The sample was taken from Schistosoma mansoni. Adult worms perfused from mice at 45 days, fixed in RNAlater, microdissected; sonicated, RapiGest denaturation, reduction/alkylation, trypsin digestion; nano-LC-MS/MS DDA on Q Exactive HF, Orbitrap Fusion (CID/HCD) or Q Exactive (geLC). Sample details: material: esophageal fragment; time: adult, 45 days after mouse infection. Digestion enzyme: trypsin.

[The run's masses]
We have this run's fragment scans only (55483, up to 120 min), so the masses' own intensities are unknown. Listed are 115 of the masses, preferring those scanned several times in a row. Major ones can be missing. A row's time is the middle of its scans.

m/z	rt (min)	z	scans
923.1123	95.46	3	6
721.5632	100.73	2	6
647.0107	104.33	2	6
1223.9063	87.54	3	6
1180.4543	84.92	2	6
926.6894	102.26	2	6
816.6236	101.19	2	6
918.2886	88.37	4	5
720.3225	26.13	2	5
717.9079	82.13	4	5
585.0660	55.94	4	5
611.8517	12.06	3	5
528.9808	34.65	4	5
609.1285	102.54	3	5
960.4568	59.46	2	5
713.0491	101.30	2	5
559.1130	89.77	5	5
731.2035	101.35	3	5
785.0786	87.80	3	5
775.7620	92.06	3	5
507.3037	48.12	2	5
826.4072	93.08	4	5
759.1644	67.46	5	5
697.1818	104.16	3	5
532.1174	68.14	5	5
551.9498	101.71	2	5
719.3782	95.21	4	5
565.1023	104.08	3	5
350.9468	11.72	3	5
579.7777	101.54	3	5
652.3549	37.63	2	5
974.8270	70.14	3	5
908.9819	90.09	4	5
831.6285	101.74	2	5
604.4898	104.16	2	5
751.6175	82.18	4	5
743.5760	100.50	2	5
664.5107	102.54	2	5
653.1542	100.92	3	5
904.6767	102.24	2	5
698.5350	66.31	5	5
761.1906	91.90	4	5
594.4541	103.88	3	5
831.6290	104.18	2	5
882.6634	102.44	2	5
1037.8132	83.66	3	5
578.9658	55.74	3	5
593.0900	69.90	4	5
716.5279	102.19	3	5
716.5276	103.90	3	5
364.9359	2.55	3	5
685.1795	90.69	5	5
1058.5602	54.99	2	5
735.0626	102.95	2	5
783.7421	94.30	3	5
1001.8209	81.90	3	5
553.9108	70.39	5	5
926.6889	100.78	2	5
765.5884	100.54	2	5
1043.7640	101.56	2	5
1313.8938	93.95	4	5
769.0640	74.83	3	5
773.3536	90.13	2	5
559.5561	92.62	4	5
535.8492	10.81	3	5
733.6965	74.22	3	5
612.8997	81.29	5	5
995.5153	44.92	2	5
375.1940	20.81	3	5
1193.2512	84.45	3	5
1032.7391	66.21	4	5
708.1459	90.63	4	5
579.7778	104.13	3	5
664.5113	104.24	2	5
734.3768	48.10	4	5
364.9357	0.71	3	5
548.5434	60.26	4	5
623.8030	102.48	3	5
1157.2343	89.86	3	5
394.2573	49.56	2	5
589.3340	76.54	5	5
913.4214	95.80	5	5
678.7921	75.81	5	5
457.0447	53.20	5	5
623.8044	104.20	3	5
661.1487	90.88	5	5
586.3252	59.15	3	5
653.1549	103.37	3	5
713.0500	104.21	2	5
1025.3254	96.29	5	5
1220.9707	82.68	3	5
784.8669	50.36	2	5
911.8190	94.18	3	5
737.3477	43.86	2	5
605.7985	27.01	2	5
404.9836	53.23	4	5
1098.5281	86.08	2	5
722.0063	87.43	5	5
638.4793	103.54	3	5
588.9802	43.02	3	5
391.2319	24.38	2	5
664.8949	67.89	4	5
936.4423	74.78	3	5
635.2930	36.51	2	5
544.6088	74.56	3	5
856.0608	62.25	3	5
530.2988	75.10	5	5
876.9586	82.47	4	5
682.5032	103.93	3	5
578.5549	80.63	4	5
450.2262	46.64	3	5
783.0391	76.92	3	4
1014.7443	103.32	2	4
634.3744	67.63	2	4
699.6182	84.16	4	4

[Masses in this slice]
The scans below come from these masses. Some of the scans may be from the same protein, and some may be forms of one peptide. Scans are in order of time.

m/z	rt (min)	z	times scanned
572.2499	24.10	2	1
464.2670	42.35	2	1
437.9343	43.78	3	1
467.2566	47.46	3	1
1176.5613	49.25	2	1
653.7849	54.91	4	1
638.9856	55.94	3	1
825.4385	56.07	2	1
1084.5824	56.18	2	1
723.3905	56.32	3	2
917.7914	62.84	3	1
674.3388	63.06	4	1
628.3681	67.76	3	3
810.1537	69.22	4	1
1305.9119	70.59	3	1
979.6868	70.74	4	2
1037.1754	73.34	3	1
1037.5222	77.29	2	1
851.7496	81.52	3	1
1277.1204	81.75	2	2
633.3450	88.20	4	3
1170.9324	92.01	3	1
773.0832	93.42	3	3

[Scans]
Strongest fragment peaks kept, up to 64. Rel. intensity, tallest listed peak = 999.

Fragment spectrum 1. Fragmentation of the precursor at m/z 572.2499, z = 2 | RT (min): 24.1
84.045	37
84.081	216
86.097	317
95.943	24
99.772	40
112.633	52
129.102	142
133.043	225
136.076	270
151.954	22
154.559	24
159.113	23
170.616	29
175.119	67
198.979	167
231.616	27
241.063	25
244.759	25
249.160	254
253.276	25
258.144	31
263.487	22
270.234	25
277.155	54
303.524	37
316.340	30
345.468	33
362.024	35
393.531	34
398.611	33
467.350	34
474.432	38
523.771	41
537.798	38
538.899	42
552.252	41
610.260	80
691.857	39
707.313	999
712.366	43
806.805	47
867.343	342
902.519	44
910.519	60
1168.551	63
Ranked matches: {"IYC[Carbamidomethyl]PSSTC[Carbamidomethyl]R": "99%"}
Source protein: RBR-type E3 ubiquitin transferase (A0A3Q0KLS3)
Annotated peaks: 86.097 = L/I immonium | 133.043 = C(cam) immonium | 136.076 = Y immonium | 175.119 = y1 | 249.160 = a2 | 277.155 = b2 | 610.260 = y5 | 707.313 = y6 | 867.343 = y7

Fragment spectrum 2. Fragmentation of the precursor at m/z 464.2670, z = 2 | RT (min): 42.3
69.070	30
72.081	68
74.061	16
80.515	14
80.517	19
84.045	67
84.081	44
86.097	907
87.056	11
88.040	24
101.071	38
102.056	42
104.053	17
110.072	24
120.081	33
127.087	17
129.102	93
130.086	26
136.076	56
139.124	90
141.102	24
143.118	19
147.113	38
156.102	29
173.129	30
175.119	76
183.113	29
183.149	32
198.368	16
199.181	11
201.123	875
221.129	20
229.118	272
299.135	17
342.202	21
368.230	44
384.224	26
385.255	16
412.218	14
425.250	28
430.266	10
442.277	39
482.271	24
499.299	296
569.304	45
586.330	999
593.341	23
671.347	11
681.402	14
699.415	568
Ranked matches: {"DIISGGPIR": "99%"}
Source protein: Dipeptidyl peptidase 3 (G4VG40)
Annotated peaks: 86.097 = L/I immonium | 88.040 = a1 | 175.119 = y1 | 201.123 = a2 | 229.118 = b2 | 299.135 = internal SGGP | 342.202 = b3 | 368.230 = y3-NH3 | 385.255 = y3 | 425.250 = y4-NH3 | 442.277 = y4 | 482.271 = y5-NH3 | 499.299 = y5 | 569.304 = y6-NH3 | 586.330 = y6 | 681.402 = y7-H2O | 699.415 = y7

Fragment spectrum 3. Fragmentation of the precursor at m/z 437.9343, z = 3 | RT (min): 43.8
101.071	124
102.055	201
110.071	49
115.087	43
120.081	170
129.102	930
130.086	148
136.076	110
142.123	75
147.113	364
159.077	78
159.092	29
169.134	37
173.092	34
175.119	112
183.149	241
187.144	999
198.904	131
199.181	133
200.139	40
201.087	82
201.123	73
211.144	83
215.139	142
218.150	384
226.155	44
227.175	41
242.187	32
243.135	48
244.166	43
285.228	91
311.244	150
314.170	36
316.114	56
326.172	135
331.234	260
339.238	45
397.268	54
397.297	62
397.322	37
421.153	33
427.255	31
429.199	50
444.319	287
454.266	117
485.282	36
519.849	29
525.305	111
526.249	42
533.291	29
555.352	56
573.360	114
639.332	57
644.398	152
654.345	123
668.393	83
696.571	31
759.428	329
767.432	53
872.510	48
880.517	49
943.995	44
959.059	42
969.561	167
Ranked matches: {"TIKPIDAELLAK": "99%"}
Source protein: transketolase (A0A5K4F1T0)
Annotated peaks: 102.055 = E immonium | 129.102 = y1-H2O | 130.086 = y1-NH3 | 147.113 = y1 | 173.092 = internal AE-CO | 183.149 = internal PI-CO | 187.144 = a2 | 199.181 = internal LL-CO | 200.139 = y2-H2O | 201.087 = internal AE | 201.123 = y2-NH3 | 211.144 = internal PI | 215.139 = b2 | 218.150 = y2 | 226.155 = internal KP | 227.175 = internal LL | 242.187 = internal IK | 243.135 = internal EL | 314.170 = internal AEL | 316.114 = internal DAE | 326.172 = internal PID | 331.234 = y3 | 339.238 = internal IKP | 427.255 = internal AELL | 429.199 = internal IDAE | 444.319 = y4 | 454.266 = internal KPID | 485.282 = y9²⁺ | 526.249 = internal PIDAE | 555.352 = y5-H2O | 573.360 = y5 | 639.332 = internal PIDAEL | 644.398 = y6 | 668.393 = b6 | 759.428 = y7 | 872.510 = y8 | 969.561 = y9

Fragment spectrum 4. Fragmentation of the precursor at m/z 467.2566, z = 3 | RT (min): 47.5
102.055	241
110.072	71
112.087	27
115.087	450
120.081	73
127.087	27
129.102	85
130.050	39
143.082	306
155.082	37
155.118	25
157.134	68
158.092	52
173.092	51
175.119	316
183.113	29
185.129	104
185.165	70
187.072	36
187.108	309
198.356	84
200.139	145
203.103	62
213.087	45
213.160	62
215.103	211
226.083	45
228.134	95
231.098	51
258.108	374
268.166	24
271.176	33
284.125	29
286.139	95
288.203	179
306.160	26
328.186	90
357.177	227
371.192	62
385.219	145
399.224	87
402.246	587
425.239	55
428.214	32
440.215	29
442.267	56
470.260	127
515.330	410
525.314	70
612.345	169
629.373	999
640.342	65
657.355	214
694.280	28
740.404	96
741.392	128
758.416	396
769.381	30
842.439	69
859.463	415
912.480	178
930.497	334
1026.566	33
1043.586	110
Ranked matches: {"AADVLATENINIR": "99%"}
Source protein: transketolase (A0A5K4F1T0)
Annotated peaks: 102.055 = E immonium | 112.087 = R-NH3 immonium | 115.087 = a2 | 143.082 = b2 | 155.082 = internal AT-H2O | 157.134 = internal LA-CO | 158.092 = y1-NH3 | 173.092 = internal AT | 175.119 = y1 | 185.129 = internal LA | 185.165 = internal VL-CO | 187.072 = internal AD | 187.108 = internal DV-CO | 200.139 = internal NI-CO | 203.103 = internal TE-CO | 213.087 = internal TE-H2O | 213.160 = internal VL | 215.103 = internal DV | 228.134 = internal NI | 231.098 = internal TE | 258.108 = b3 | 271.176 = y2-NH3 | 286.139 = internal ADV | 288.203 = y2 | 328.186 = internal DVL | 357.177 = b4 | 385.219 = y3-NH3 | 399.224 = internal ADVL | 402.246 = y3 | 442.267 = a5 | 470.260 = b5 | 515.330 = y4 | 612.345 = y5-NH3 | 629.373 = y5 | 740.404 = y6-H2O | 741.392 = y6-NH3 | 758.416 = y6 | 842.439 = y7-NH3 | 859.463 = y7 | 930.497 = y8 | 1026.566 = y9-NH3 | 1043.586 = y9

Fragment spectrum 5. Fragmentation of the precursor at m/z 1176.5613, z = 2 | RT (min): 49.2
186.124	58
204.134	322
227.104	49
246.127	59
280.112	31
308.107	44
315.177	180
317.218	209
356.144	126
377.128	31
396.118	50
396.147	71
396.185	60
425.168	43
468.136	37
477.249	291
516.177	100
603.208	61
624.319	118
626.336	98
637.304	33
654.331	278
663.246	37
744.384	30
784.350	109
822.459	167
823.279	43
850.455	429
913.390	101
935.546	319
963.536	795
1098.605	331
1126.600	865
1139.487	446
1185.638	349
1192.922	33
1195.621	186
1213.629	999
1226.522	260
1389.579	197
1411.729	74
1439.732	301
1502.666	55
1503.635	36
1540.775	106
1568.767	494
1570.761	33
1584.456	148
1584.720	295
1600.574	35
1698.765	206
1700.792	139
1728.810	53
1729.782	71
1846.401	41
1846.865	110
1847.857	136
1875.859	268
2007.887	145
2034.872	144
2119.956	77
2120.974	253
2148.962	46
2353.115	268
Ranked matches: {"TGRPNQPVIYSPEEC[Carbamidomethyl]FC[Carbamidomethyl]IGK": "99%"}
Source protein: transketolase (A0A5K4F1T0)
Annotated peaks: 186.124 = y2-H2O | 204.134 = y2 | 227.104 = internal PE | 280.112 = internal C[Carbamidomethyl]F-CO | 308.107 = internal C[Carbamidomethyl]F | 315.177 = b3 | 317.218 = y3 | 356.144 = internal PEE | 468.136 = internal C[Carbamidomethyl]FC[Carbamidomethyl] | 477.249 = y4 | 516.177 = internal PEEC[Carbamidomethyl] | 624.319 = y5 | 626.336 = a6 | 637.304 = b6-NH3 | 654.331 = b6 | 663.246 = internal PEEC[Carbamidomethyl]F | 784.350 = y6 | 822.459 = a8 | 823.279 = internal PEEC[Carbamidomethyl]FC[Carbamidomethyl] | 850.455 = b8 | 913.390 = y7 | 935.546 = a9 | 963.536 = b9 | 1098.605 = a10 | 1126.600 = b10 | 1139.487 = y9 | 1185.638 = a11 | 1195.621 = b11-H2O | 1213.629 = b11 | 1226.522 = y10 | 1389.579 = y11 | 1411.729 = a13 | 1439.732 = b13 | 1502.666 = y12 | 1540.775 = a14 | 1568.767 = b14 | 1584.720 = y13-NH3 | 1728.810 = b15 | 1875.859 = b16 | 2148.962 = b18

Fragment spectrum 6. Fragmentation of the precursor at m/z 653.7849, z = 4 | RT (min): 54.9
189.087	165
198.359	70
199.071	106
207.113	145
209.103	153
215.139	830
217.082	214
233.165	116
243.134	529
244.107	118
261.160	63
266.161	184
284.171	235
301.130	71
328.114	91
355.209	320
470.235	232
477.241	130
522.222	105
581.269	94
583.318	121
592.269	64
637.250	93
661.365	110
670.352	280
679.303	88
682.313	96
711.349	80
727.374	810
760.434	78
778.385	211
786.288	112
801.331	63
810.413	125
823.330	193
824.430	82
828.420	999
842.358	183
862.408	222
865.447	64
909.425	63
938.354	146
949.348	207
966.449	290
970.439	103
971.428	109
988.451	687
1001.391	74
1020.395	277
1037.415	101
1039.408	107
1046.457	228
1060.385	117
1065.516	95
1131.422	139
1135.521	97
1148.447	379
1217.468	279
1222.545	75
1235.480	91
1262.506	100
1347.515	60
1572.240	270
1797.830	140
Ranked matches: {"IESEMWDHYAQSFC[Carbamidomethyl]TGSLDAHK": "99%"}
Source protein: Dipeptidyl peptidase 3 (G4VG40)
Annotated peaks: 189.087 = internal ES-CO | 199.071 = internal ES-H2O | 209.103 = internal AH | 215.139 = a2 | 217.082 = internal ES | 243.134 = b2 | 266.161 = y2-H2O | 284.171 = y2 | 301.130 = internal HY | 355.209 = y3 | 470.235 = y4 | 583.318 = y5 | 670.352 = y6 | 727.374 = y7 | 810.413 = y8-H2O | 828.420 = y8 | 970.439 = y9-H2O | 971.428 = y9-NH3 | 988.451 = y9 | 1135.521 = y10 | 1222.545 = y11 | 1262.506 = b10

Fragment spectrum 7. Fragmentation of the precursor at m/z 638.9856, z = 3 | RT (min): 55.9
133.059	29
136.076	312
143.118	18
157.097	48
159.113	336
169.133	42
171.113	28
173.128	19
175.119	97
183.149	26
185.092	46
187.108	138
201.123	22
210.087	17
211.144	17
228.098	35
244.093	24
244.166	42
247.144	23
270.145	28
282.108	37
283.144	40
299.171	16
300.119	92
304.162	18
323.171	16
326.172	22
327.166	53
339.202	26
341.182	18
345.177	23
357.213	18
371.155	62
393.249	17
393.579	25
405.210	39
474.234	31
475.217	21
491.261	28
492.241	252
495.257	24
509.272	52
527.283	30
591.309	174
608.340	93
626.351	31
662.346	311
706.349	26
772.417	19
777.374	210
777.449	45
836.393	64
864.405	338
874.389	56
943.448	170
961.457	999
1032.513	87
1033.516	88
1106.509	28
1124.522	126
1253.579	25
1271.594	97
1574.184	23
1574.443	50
Ranked matches: {"SVIGSTVFYPSDAVSTER": "99%"}
Source protein: transketolase (A0A5K4F1T0)
Annotated peaks: 136.076 = Y immonium | 143.118 = internal IG-CO | 157.097 = internal PS-CO | 159.113 = a2 | 171.113 = internal IG | 173.128 = internal TV-CO | 175.119 = y1 | 185.092 = internal PS | 187.108 = b2 | 201.123 = internal TV | 247.144 = internal VF | 282.108 = internal PSD-H2O | 300.119 = internal PSD | 304.162 = y2 | 339.202 = b4-H2O | 345.177 = internal GSTV | 357.213 = b4 | 371.155 = internal PSDA | 405.210 = y3 | 474.234 = y4-H2O | 475.217 = y4-NH3 | 492.241 = y4 | 527.283 = b6-H2O | 591.309 = y5 | 626.351 = b7-H2O | 662.346 = y6 | 777.374 = y7 | 864.405 = y8 | 943.448 = y9-H2O | 961.457 = y9 | 1106.509 = y10-H2O | 1124.522 = y10 | 1253.579 = y11-H2O | 1271.594 = y11

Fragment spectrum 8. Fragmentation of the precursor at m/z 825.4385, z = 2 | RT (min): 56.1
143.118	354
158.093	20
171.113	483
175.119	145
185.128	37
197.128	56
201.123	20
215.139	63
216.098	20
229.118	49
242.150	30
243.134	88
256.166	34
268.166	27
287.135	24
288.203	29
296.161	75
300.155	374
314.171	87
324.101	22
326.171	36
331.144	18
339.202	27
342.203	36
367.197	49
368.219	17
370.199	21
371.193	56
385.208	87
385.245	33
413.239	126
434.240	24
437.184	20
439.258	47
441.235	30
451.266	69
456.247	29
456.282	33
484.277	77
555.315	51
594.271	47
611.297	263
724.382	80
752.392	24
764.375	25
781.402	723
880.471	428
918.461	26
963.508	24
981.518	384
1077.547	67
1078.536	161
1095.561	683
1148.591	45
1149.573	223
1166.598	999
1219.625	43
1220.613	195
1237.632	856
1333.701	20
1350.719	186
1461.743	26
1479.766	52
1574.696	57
Ranked matches: {"AVELAANTVGIC[Carbamidomethyl]YIR": "99%"}
Source protein: transketolase (A0A5K4F1T0)
Annotated peaks: 143.118 = a2 | 158.093 = y1-NH3 | 171.113 = b2 | 175.119 = y1 | 185.128 = internal LA | 201.123 = internal TV | 215.139 = internal EL-CO | 216.098 = internal NT | 229.118 = internal VE | 243.134 = internal EL | 256.166 = internal LAA | 287.135 = internal ANT | 288.203 = y2 | 296.161 = internal ELA-H2O | 300.155 = b3 | 314.171 = internal ELA | 324.101 = internal C[Carbamidomethyl]Y | 331.144 = internal GIC[Carbamidomethyl] | 342.203 = internal VEL | 385.208 = internal ELAA | 385.245 = a4 | 413.239 = b4 | 434.240 = y3-NH3 | 437.184 = internal IC[Carbamidomethyl]Y | 451.266 = y3 | 456.282 = a5 | 484.277 = b5 | 555.315 = b6 | 594.271 = y4-NH3 | 611.297 = y4 | 724.382 = y5 | 752.392 = b8-H2O | 764.375 = y6-NH3 | 781.402 = y6 | 880.471 = y7 | 963.508 = y8-H2O | 981.518 = y8 | 1077.547 = y9-H2O | 1078.536 = y9-NH3 | 1095.561 = y9 | 1148.591 = y10-H2O | 1149.573 = y10-NH3 | 1166.598 = y10 | 1219.625 = y11-H2O | 1220.613 = y11-NH3 | 1237.632 = y11 | 1333.701 = y12-NH3 | 1350.719 = y12 | 1461.743 = y13-H2O | 1479.766 = y13

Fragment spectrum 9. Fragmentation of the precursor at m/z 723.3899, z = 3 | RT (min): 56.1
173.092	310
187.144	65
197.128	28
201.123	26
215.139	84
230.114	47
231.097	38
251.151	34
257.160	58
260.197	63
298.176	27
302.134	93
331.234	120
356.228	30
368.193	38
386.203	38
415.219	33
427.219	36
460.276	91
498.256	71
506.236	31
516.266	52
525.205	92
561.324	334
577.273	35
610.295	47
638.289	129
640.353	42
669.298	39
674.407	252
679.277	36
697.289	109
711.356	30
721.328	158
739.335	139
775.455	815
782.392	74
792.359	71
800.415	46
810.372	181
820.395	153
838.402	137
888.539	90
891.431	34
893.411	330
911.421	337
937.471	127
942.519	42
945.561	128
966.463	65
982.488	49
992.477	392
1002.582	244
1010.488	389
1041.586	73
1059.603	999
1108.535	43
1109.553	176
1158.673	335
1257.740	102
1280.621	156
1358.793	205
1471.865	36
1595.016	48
Ranked matches: {"TAGSAGDHLTVVGGGITLTEALK": "99%"}
Source protein: transketolase (A0A5K4F1T0)
Annotated peaks: 173.092 = b2 | 187.144 = internal LT-CO | 197.128 = internal LT-H2O | 201.123 = internal TV | 215.139 = internal LT | 230.114 = b3 | 231.097 = internal TE | 251.151 = internal HL | 260.197 = y2 | 302.134 = internal TEA | 331.234 = y3 | 415.219 = internal LTEA | 460.276 = y4 | 561.324 = y5 | 669.298 = a8 | 674.407 = y6 | 679.277 = b8-H2O | 697.289 = b8 | 775.455 = y7 | 792.359 = b9-H2O | 810.372 = b9 | 888.539 = y8 | 893.411 = b10-H2O | 911.421 = b10 | 945.561 = y9 | 982.488 = a11 | 992.477 = b11-H2O | 1002.582 = y10 | 1010.488 = b11 | 1041.586 = y11-H2O | 1059.603 = y11 | 1109.553 = b12 | 1158.673 = y12 | 1257.740 = y13 | 1280.621 = b15 | 1358.793 = y14 | 1471.865 = y15

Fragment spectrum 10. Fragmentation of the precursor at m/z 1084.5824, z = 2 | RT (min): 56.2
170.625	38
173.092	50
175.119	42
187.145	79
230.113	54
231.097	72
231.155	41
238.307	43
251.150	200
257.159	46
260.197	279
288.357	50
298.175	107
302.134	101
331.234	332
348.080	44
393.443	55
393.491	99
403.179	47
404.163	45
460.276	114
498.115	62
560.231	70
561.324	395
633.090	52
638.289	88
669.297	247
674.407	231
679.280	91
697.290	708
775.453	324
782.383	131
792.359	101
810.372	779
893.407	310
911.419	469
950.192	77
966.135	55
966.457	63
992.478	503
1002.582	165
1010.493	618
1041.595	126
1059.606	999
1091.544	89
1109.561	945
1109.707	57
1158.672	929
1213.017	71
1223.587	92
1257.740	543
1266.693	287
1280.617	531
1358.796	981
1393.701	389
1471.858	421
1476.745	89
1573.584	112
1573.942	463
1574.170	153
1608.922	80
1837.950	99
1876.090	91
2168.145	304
Same neutral mass as scan 9, in a different charge state and at about the same time. Recurring here: scan 9's y6, y7, y10, y11, y12, y13, y14 and y15.
Ranked matches: {"TAGSAGDHLTVVGGGITLTEALK": "99%"}
Source protein: transketolase (A0A5K4F1T0)
Annotated peaks: 173.092 = b2 | 230.113 = b3 | 231.097 = internal TE | 251.150 = internal HL | 260.197 = y2 | 302.134 = internal TEA | 331.234 = y3 | 460.276 = y4 | 560.231 = b7 | 561.324 = y5 | 669.297 = a8 | 674.407 = y6 | 679.280 = b8-H2O | 697.290 = b8 | 775.453 = y7 | 782.383 = a9 | 792.359 = b9-H2O | 810.372 = b9 | 893.407 = b10-H2O | 911.419 = b10 | 992.478 = b11-H2O | 1002.582 = y10 | 1010.493 = b11 | 1041.595 = y11-H2O | 1059.606 = y11 | 1091.544 = b12-H2O | 1109.561 = b12 | 1158.672 = y12 | 1223.587 = b14 | 1257.740 = y13 | 1280.617 = b15 | 1358.796 = y14 | 1393.701 = b16 | 1471.858 = y15 | 1476.745 = b17-H2O | 1608.922 = y16 | 2168.145 = precursor

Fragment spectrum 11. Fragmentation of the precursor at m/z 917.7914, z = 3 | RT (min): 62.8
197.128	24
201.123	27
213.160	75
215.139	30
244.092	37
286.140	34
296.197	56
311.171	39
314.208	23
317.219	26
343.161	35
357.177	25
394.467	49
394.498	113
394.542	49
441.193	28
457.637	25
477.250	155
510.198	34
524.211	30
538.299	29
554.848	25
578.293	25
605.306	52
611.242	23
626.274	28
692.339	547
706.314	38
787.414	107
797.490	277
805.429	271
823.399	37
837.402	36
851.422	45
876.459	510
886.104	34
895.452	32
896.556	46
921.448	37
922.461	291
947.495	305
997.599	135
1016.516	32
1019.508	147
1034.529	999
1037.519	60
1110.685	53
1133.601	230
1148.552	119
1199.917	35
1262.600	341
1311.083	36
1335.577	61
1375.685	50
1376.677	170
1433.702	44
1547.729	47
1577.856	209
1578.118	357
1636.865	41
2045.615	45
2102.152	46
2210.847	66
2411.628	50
Ranked matches: {"VLTVEDH[Carbamidomethyl]APEGGIGDAVSAALSQC[Carbamidomethyl]GIK": "70%"}
Source protein: transketolase (A0A5K4F1T0), if the peptide is right
Annotated peaks: 197.128 = internal LT-H2O | 201.123 = internal TV | 213.160 = b2 | 215.139 = internal LT | 244.092 = internal EGG | 286.140 = internal IGD | 296.197 = b3-H2O | 314.208 = b3 | 317.219 = y3 | 343.161 = internal GIGD | 357.177 = internal EGGI | 477.250 = y4 | 605.306 = y5 | 692.339 = y6 | 787.414 = y7-H2O | 805.429 = y7 | 851.422 = b7 | 876.459 = y8 | 922.461 = b8 | 947.495 = y9 | 1016.516 = y10-H2O | 1019.508 = b9 | 1034.529 = y10 | 1133.601 = y11 | 1148.552 = b10 | 1262.600 = b12 | 1375.685 = b13 | 1376.677 = y14 | 1547.729 = b15

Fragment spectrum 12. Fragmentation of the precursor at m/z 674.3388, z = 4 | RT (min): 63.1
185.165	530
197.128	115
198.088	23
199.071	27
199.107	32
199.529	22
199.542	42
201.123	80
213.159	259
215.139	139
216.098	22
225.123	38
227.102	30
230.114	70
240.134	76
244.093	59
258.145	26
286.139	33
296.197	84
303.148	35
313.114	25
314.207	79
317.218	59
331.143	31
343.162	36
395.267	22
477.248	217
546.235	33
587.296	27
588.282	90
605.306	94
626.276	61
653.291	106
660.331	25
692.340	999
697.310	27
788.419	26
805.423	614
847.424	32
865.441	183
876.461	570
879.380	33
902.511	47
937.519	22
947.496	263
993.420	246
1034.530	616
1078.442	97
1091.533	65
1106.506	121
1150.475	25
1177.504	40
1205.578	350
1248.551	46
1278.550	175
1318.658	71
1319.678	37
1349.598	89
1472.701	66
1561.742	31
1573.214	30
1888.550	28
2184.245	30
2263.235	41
Ranked matches: {"VLTVEDHAPEGGIGDAVSAALSQC[Carbamidomethyl]GIK": "99%"}
Source protein: transketolase (A0A5K4F1T0)
Annotated peaks: 185.165 = a2 | 197.128 = internal LT-H2O | 198.088 = internal SQ-H2O | 199.107 = internal PE-CO | 201.123 = internal TV | 213.159 = b2 | 215.139 = internal LT | 216.098 = internal SQ | 227.102 = internal PE | 230.114 = internal SAA | 240.134 = internal AVS-H2O | 244.093 = internal EGG | 258.145 = internal AVS | 286.139 = internal IGD | 296.197 = b3-H2O | 314.207 = b3 | 317.218 = y3 | 331.143 = internal C[Carbamidomethyl]GI | 343.162 = internal GIGD | 395.267 = b4-H2O | 477.248 = y4 | 588.282 = y5-NH3 | 605.306 = y5 | 660.331 = y13²⁺ | 692.340 = y6 | 805.423 = y7 | 847.424 = b8-H2O | 865.441 = b8 | 876.461 = y8 | 947.496 = y9 | 1034.530 = y10 | 1091.533 = b10 | 1205.578 = b12 | 1318.658 = b13 | 1472.701 = b15-H2O | 1561.742 = b16

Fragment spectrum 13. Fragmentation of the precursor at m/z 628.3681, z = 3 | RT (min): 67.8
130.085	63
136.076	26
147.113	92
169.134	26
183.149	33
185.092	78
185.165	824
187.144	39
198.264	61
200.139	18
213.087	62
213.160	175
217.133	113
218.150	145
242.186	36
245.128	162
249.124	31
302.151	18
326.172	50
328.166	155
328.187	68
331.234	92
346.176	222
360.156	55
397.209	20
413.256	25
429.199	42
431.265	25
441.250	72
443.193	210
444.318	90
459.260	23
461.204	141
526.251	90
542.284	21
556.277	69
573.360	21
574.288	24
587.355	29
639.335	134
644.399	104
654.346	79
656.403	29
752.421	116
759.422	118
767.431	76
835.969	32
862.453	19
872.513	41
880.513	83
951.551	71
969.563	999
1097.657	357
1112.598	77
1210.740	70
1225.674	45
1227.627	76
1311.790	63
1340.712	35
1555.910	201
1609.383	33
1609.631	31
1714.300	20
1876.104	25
Against scan 3, the neutral mass is about 571.30 Da heavier. The peaks in common include scan 3's y2, y3, y4, y5, y6, y7, y8 and y9.
Ranked matches: {"VIDPFTIKPIDAELLAK": "99%"}
Source protein: transketolase (A0A5K4F1T0)
Annotated peaks: 130.085 = y1-NH3 | 147.113 = y1 | 185.092 = internal DP-CO | 185.165 = a2 | 200.139 = y2-H2O | 213.087 = internal DP | 213.160 = b2 | 217.133 = internal PF-CO | 218.150 = y2 | 242.186 = internal IK | 245.128 = internal PF | 249.124 = internal FT | 326.172 = internal IDP | 328.166 = internal PFT-H2O | 328.187 = b3 | 331.234 = y3 | 346.176 = internal PFT | 360.156 = internal DPF | 397.209 = internal PIDA | 429.199 = internal IDAE | 444.318 = y4 | 459.260 = internal PFTI | 461.204 = internal DPFT | 526.251 = internal PIDAE | 573.360 = y5 | 587.355 = internal PFTIK | 639.335 = internal PIDAEL | 644.399 = y6 | 656.403 = y12²⁺ | 759.422 = y7 | 835.969 = y15²⁺ | 872.513 = y8 | 951.551 = y9-H2O | 969.563 = y9 | 1097.657 = y10 | 1210.740 = y11 | 1311.790 = y12 | 1555.910 = y14

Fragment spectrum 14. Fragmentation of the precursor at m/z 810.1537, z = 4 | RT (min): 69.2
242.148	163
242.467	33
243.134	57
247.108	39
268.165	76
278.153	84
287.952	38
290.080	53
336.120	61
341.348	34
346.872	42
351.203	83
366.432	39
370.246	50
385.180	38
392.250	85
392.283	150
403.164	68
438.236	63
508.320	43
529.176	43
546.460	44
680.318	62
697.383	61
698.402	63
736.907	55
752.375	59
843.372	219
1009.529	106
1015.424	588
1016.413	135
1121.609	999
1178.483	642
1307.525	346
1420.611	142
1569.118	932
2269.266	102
Ranked matches: {"KIQPAHFDALPLGTSLQLEYGDYC[Carbamidomethyl]ELMK": "90%"}
Source protein: Dipeptidyl peptidase 3 (G4VG40)
Annotated peaks: 242.148 = internal IQ | 243.134 = internal LE | 268.165 = internal PLG | 278.153 = y2 | 290.080 = internal C[Carbamidomethyl]E | 336.120 = internal YGD | 370.246 = b3 | 403.164 = internal C[Carbamidomethyl]EL | 680.318 = y5 | 736.907 = b14-NH3²⁺ | 843.372 = y6 | 1015.424 = y8 | 1121.609 = b10 | 1178.483 = y9 | 1307.525 = y10 | 1420.611 = y11

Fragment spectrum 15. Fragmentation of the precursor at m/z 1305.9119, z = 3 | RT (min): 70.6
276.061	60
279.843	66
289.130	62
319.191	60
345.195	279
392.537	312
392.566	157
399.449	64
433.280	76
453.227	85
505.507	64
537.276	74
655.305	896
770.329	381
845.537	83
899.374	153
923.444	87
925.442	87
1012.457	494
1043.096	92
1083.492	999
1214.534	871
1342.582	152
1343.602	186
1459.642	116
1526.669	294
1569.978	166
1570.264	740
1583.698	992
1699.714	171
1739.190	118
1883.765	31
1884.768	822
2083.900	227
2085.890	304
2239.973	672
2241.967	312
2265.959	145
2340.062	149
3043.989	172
Ranked matches: {"MGAISQTNC[Carbamidomethyl]NFAGSHVGVSIGEDGPSQMALEDMAMFR": "90%"}
Source protein: transketolase (A0A5K4F1T0)
Annotated peaks: 453.227 = y3 | 655.305 = y5 | 770.329 = y6 | 899.374 = y7 | 1012.457 = y8 | 1083.492 = y9 | 1214.534 = y10 | 1342.582 = y11 | 1526.669 = y13 | 1583.698 = y14 | 2340.062 = y22

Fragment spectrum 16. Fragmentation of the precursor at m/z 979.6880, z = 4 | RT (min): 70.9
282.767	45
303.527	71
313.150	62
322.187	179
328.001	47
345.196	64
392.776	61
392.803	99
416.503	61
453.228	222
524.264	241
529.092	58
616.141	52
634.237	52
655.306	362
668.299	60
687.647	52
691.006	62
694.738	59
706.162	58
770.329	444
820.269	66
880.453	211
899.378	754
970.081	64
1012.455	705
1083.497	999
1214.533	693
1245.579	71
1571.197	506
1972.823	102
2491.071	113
The same neutral mass as scan 15, at another charge and at about the same time. Shared peaks include scan 15's y3, y5, y6, y7, y8, y9 and y10.
Ranked matches: {"MGAISQTNC[Carbamidomethyl]NFAGSHVGVSIGEDGPSQMALEDMAMFR": "90%"}
Source protein: transketolase (A0A5K4F1T0)
Annotated peaks: 313.150 = internal PSQ | 322.187 = y2 | 453.228 = y3 | 524.264 = y4 | 655.306 = y5 | 770.329 = y6 | 899.378 = y7 | 1012.455 = y8 | 1083.497 = y9 | 1214.533 = y10

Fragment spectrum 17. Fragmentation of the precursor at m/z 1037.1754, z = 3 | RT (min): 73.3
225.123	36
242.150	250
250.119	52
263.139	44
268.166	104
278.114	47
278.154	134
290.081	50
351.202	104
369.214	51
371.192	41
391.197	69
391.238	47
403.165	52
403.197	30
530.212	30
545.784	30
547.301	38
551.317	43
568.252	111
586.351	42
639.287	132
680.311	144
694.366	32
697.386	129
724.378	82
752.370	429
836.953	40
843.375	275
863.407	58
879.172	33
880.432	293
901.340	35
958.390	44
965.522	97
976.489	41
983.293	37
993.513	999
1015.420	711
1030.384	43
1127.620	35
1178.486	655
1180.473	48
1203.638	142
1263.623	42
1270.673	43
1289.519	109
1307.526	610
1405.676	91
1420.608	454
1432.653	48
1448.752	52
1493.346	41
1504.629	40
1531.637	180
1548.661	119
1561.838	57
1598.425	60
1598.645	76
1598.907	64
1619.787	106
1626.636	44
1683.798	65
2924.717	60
Relative to scan 14, the neutral mass is about 128.08 Da lighter. Recurring here: scan 14's y2, y5, y6, y8, y9, y10 and y11. Shifted by that mass: that scan's b10 to 993.513 (b9 here).
Ranked matches: {"IQPAHFDALPLGTSLQLEYGDYC[Carbamidomethyl]ELMK": "99%"}
Source protein: Dipeptidyl peptidase 3 (G4VG40)
Annotated peaks: 225.123 = b2-NH3 | 242.150 = b2 | 268.166 = internal PLG | 278.154 = y2 | 290.081 = internal C[Carbamidomethyl]E | 369.214 = internal PLGT | 371.192 = internal QLE | 391.238 = y3 | 403.165 = internal C[Carbamidomethyl]EL | 545.784 = b10²⁺ | 547.301 = b5 | 568.252 = internal PAHFD | 639.287 = internal PAHFDA | 680.311 = y5 | 694.366 = b6 | 843.375 = y6 | 863.407 = b8-NH3 | 880.432 = b8 | 958.390 = y7 | 965.522 = a9 | 976.489 = b9-NH3 | 993.513 = b9 | 1015.420 = y8 | 1178.486 = y9 | 1203.638 = b11 | 1289.519 = y10-H2O | 1307.526 = y10 | 1420.608 = y11 | 1448.752 = b14 | 1531.637 = y12-NH3 | 1548.661 = y12 | 1561.838 = b15

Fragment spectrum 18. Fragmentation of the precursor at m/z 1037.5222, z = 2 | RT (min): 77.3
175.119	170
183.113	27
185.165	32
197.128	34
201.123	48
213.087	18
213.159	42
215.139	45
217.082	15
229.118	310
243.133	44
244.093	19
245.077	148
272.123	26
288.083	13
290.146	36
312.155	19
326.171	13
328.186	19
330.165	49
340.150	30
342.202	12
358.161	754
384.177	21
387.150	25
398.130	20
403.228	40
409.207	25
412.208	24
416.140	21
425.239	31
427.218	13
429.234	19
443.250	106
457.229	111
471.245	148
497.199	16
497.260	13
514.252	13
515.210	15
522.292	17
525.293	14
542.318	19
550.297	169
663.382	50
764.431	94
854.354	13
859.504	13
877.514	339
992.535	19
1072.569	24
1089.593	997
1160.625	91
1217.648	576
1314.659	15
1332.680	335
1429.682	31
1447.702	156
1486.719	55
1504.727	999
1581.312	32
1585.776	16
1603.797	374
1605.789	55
Ranked matches: {"IDEIVGDDGAPDLTIFLDR": "99%"}
Source protein: Dipeptidyl peptidase 3 (G4VG40)
Annotated peaks: 175.119 = y1 | 185.165 = internal IV-CO | 197.128 = internal LT-H2O | 201.123 = a2 | 213.087 = internal PD | 213.159 = internal IV | 215.139 = internal LT | 217.082 = internal DE-CO | 229.118 = b2 | 243.133 = internal EI | 244.093 = internal DGA | 245.077 = internal DE | 272.123 = internal VGD | 288.083 = internal GDD | 290.146 = y2 | 326.171 = internal PDL | 330.165 = a3 | 340.150 = b3-H2O | 342.202 = internal EIV | 358.161 = b3 | 387.150 = internal VGDD | 403.228 = y3 | 427.218 = internal PDLT | 443.250 = a4 | 457.229 = internal DEIV | 471.245 = b4 | 550.297 = y4 | 663.382 = y5 | 764.431 = y6 | 859.504 = y7-H2O | 877.514 = y7 | 992.535 = y8 | 1072.569 = y9-NH3 | 1089.593 = y9 | 1160.625 = y10 | 1217.648 = y11 | 1314.659 = y12-H2O | 1332.680 = y12 | 1429.682 = y13-H2O | 1447.702 = y13 | 1486.719 = y14-H2O | 1504.727 = y14 | 1585.776 = y15-H2O | 1603.797 = y15

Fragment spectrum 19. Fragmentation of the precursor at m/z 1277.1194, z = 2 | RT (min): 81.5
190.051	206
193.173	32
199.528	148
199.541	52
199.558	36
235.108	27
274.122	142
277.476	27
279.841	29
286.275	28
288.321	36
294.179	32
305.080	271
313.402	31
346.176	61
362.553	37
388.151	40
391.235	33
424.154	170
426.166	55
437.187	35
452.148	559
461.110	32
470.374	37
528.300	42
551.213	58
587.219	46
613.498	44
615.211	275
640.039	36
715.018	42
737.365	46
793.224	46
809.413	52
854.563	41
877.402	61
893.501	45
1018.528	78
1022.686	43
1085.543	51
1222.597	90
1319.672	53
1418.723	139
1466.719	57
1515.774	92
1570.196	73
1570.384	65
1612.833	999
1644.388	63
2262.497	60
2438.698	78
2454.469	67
Ranked matches: {"[Acetyl]-M[Oxidation]DFYINVPPPVHYLDVTEAFK": "99%"}
Source protein: Dipeptidyl peptidase 3 (G4VG40)
Annotated peaks: 190.051 = b1 | 294.179 = y2 | 305.080 = b2 | 388.151 = b3-CH4SO | 391.235 = internal VPPP | 424.154 = a3 | 426.166 = internal DFY | 452.148 = b3 | 551.213 = b4-CH4SO | 615.211 = b4 | 809.413 = y7 | 877.402 = b7-CH4SO | 1085.543 = y9 | 1222.597 = y10 | 1418.723 = y12 | 1515.774 = y13 | 1612.833 = y14

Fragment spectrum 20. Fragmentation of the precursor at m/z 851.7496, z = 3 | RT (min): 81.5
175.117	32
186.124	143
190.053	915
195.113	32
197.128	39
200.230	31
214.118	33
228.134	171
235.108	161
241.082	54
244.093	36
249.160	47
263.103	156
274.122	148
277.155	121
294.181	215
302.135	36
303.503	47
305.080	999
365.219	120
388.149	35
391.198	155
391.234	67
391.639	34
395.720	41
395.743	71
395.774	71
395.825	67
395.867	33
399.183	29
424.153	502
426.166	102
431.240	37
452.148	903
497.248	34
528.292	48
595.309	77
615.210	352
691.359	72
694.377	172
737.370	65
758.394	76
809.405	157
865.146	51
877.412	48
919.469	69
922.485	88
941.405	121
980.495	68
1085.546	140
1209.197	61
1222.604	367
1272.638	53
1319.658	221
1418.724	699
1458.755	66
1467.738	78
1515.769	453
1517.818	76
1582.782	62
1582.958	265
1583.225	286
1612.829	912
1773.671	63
The same neutral mass as scan 19, at another charge and at about the same time. The peaks in common include that scan's b4, y2, y7, y9, y10, y12, y13 and y14.
Ranked matches: {"[Acetyl]-M[Oxidation]DFYINVPPPVHYLDVTEAFK": "99%"}
Source protein: Dipeptidyl peptidase 3 (G4VG40)
Annotated peaks: 186.124 = internal NV-CO | 190.053 = b1 | 195.113 = internal PP | 197.128 = internal VP | 214.118 = internal NV | 228.134 = internal IN | 235.108 = internal DF-CO | 241.082 = b2-CH4SO | 263.103 = internal DF | 277.155 = y2-NH3 | 294.181 = y2 | 302.135 = internal TEA | 305.080 = b2 | 365.219 = y3 | 388.149 = b3-CH4SO | 391.198 = internal YIN | 391.234 = internal VPPP | 424.153 = a3 | 426.166 = internal DFY | 431.240 = internal PPVH | 452.148 = b3 | 497.248 = internal PVHY | 528.292 = internal PPPVH | 595.309 = y5 | 615.210 = b4 | 691.359 = internal PPPVHY | 694.377 = y6 | 758.394 = y13²⁺ | 809.405 = y7 | 877.412 = b7-CH4SO | 922.485 = y8 | 941.405 = b7 | 1085.546 = y9 | 1222.604 = y10 | 1418.724 = y12 | 1515.769 = y13 | 1612.829 = y14

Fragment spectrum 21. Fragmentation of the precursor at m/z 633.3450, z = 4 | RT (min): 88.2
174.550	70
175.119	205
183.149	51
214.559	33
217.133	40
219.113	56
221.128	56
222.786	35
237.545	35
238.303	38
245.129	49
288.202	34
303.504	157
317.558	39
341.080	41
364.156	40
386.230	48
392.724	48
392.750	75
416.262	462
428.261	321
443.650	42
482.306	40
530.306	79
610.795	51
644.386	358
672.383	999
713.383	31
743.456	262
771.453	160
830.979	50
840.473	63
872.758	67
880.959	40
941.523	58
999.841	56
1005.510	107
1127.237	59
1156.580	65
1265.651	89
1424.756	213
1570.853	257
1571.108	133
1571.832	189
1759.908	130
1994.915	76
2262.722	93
Ranked matches: {"GRTIPFVSTFAAFLTRSFDQIR": "90%"}
Source protein: transketolase (A0A5K4F1T0)
Annotated peaks: 175.119 = y1 | 217.133 = internal PF-CO | 219.113 = internal FA | 245.129 = internal PF | 288.202 = y2 | 386.230 = b7²⁺ | 416.262 = y3 | 428.261 = b4 | 644.386 = a6 | 672.383 = b6 | 743.456 = a7 | 771.453 = b7 | 840.473 = b8-H2O | 941.523 = b9-H2O | 1005.510 = y8-NH3 | 1424.756 = y12 | 1571.832 = y13 | 1759.908 = y15

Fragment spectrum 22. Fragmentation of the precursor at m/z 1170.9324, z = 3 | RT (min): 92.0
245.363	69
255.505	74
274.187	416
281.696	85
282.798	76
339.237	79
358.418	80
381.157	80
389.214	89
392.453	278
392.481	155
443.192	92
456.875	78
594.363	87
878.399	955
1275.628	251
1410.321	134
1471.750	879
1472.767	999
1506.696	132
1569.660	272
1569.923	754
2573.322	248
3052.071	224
Ranked matches: {"FLQPDFTSLDVVTFATSGIPVGINIPNYDDVR": "60%"}
Source protein: Dipeptidyl peptidase 3 (G4VG40), if the peptide is right
Annotated peaks: 274.187 = y2 | 389.214 = b3 | 594.363 = internal PVGINI | 878.399 = y7 | 1275.628 = y11 | 1471.750 = y13

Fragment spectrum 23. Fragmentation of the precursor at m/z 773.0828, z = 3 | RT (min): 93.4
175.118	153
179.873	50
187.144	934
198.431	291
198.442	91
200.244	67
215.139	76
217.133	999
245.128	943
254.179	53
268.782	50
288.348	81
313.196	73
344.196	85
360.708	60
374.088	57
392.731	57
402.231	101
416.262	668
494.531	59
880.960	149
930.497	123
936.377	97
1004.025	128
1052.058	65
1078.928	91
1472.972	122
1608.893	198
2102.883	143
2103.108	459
Compared with scan 21, the neutral mass is about 213.12 Da lighter. The peaks in common include scan 21's y1 and y3. Shifted by that mass: that scan's b4 to 215.139 (b2 here).
Ranked matches: {"TIPFVSTFAAFLTRSFDQIR": "55%"}
Source protein: transketolase (A0A5K4F1T0), if the peptide is right
Annotated peaks: 175.118 = y1 | 187.144 = a2 | 215.139 = b2 | 344.196 = internal PFV | 416.262 = y3 | 1052.058 = y18²⁺ | 2103.108 = y18

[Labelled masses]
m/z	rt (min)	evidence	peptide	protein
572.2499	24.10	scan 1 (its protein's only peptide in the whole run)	IYC[Carbamidomethyl]PSSTC[Carbamidomethyl]R	RBR-type E3 ubiquitin transferase (A0A3Q0KLS3) (rests on one peptide)
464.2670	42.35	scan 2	DIISGGPIR	Dipeptidyl peptidase 3 (G4VG40)
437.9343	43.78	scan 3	TIKPIDAELLAK	transketolase (A0A5K4F1T0)
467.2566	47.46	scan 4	AADVLATENINIR	transketolase (A0A5K4F1T0)
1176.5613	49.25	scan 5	TGRPNQPVIYSPEEC[Carbamidomethyl]FC[Carbamidomethyl]IGK	transketolase (A0A5K4F1T0)
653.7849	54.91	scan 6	IESEMWDHYAQSFC[Carbamidomethyl]TGSLDAHK	Dipeptidyl peptidase 3 (G4VG40)
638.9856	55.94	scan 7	SVIGSTVFYPSDAVSTER	transketolase (A0A5K4F1T0)
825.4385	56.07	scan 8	AVELAANTVGIC[Carbamidomethyl]YIR	transketolase (A0A5K4F1T0)
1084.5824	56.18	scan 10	TAGSAGDHLTVVGGGITLTEALK	transketolase (A0A5K4F1T0)
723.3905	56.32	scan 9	TAGSAGDHLTVVGGGITLTEALK	transketolase (A0A5K4F1T0)
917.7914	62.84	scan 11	VLTVEDH[Carbamidomethyl]APEGGIGDAVSAALSQC[Carbamidomethyl]GIK (uncertain)	transketolase (A0A5K4F1T0), if the peptide is right
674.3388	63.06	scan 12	VLTVEDHAPEGGIGDAVSAALSQC[Carbamidomethyl]GIK	transketolase (A0A5K4F1T0)
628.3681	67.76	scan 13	VIDPFTIKPIDAELLAK	transketolase (A0A5K4F1T0)
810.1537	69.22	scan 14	KIQPAHFDALPLGTSLQLEYGDYC[Carbamidomethyl]ELMK	Dipeptidyl peptidase 3 (G4VG40)
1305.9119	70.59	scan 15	MGAISQTNC[Carbamidomethyl]NFAGSHVGVSIGEDGPSQMALEDMAMFR	transketolase (A0A5K4F1T0)
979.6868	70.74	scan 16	MGAISQTNC[Carbamidomethyl]NFAGSHVGVSIGEDGPSQMALEDMAMFR	transketolase (A0A5K4F1T0)
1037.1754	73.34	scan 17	IQPAHFDALPLGTSLQLEYGDYC[Carbamidomethyl]ELMK	Dipeptidyl peptidase 3 (G4VG40)
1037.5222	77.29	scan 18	IDEIVGDDGAPDLTIFLDR	Dipeptidyl peptidase 3 (G4VG40)
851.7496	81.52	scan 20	[Acetyl]-M[Oxidation]DFYINVPPPVHYLDVTEAFK	Dipeptidyl peptidase 3 (G4VG40)
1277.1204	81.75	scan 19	[Acetyl]-M[Oxidation]DFYINVPPPVHYLDVTEAFK	Dipeptidyl peptidase 3 (G4VG40)
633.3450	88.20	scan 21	GRTIPFVSTFAAFLTRSFDQIR	transketolase (A0A5K4F1T0)
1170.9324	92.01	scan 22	FLQPDFTSLDVVTFATSGIPVGINIPNYDDVR (uncertain)	Dipeptidyl peptidase 3 (G4VG40), if the peptide is right
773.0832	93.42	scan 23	TIPFVSTFAAFLTRSFDQIR (uncertain)	transketolase (A0A5K4F1T0), if the peptide is right

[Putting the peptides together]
- Scans 2, 6, 14, 17, 18, 19 and 20: 6 peptides of Dipeptidyl peptidase 3 (G4VG40). These scans cover residues 1-21, 218-245, 262-283, 465-473 and 585-603 of its 725 residues. Scan 22 may belong here too.
- Scans 3, 4, 5, 7, 8, 9, 10, 12, 13, 15, 16 and 21: 10 peptides of transketolase (A0A5K4F1T0). These scans cover residues 378-489, 495-547 and 556-582 of its 624 residues. Scans 11 and 23 may belong here too.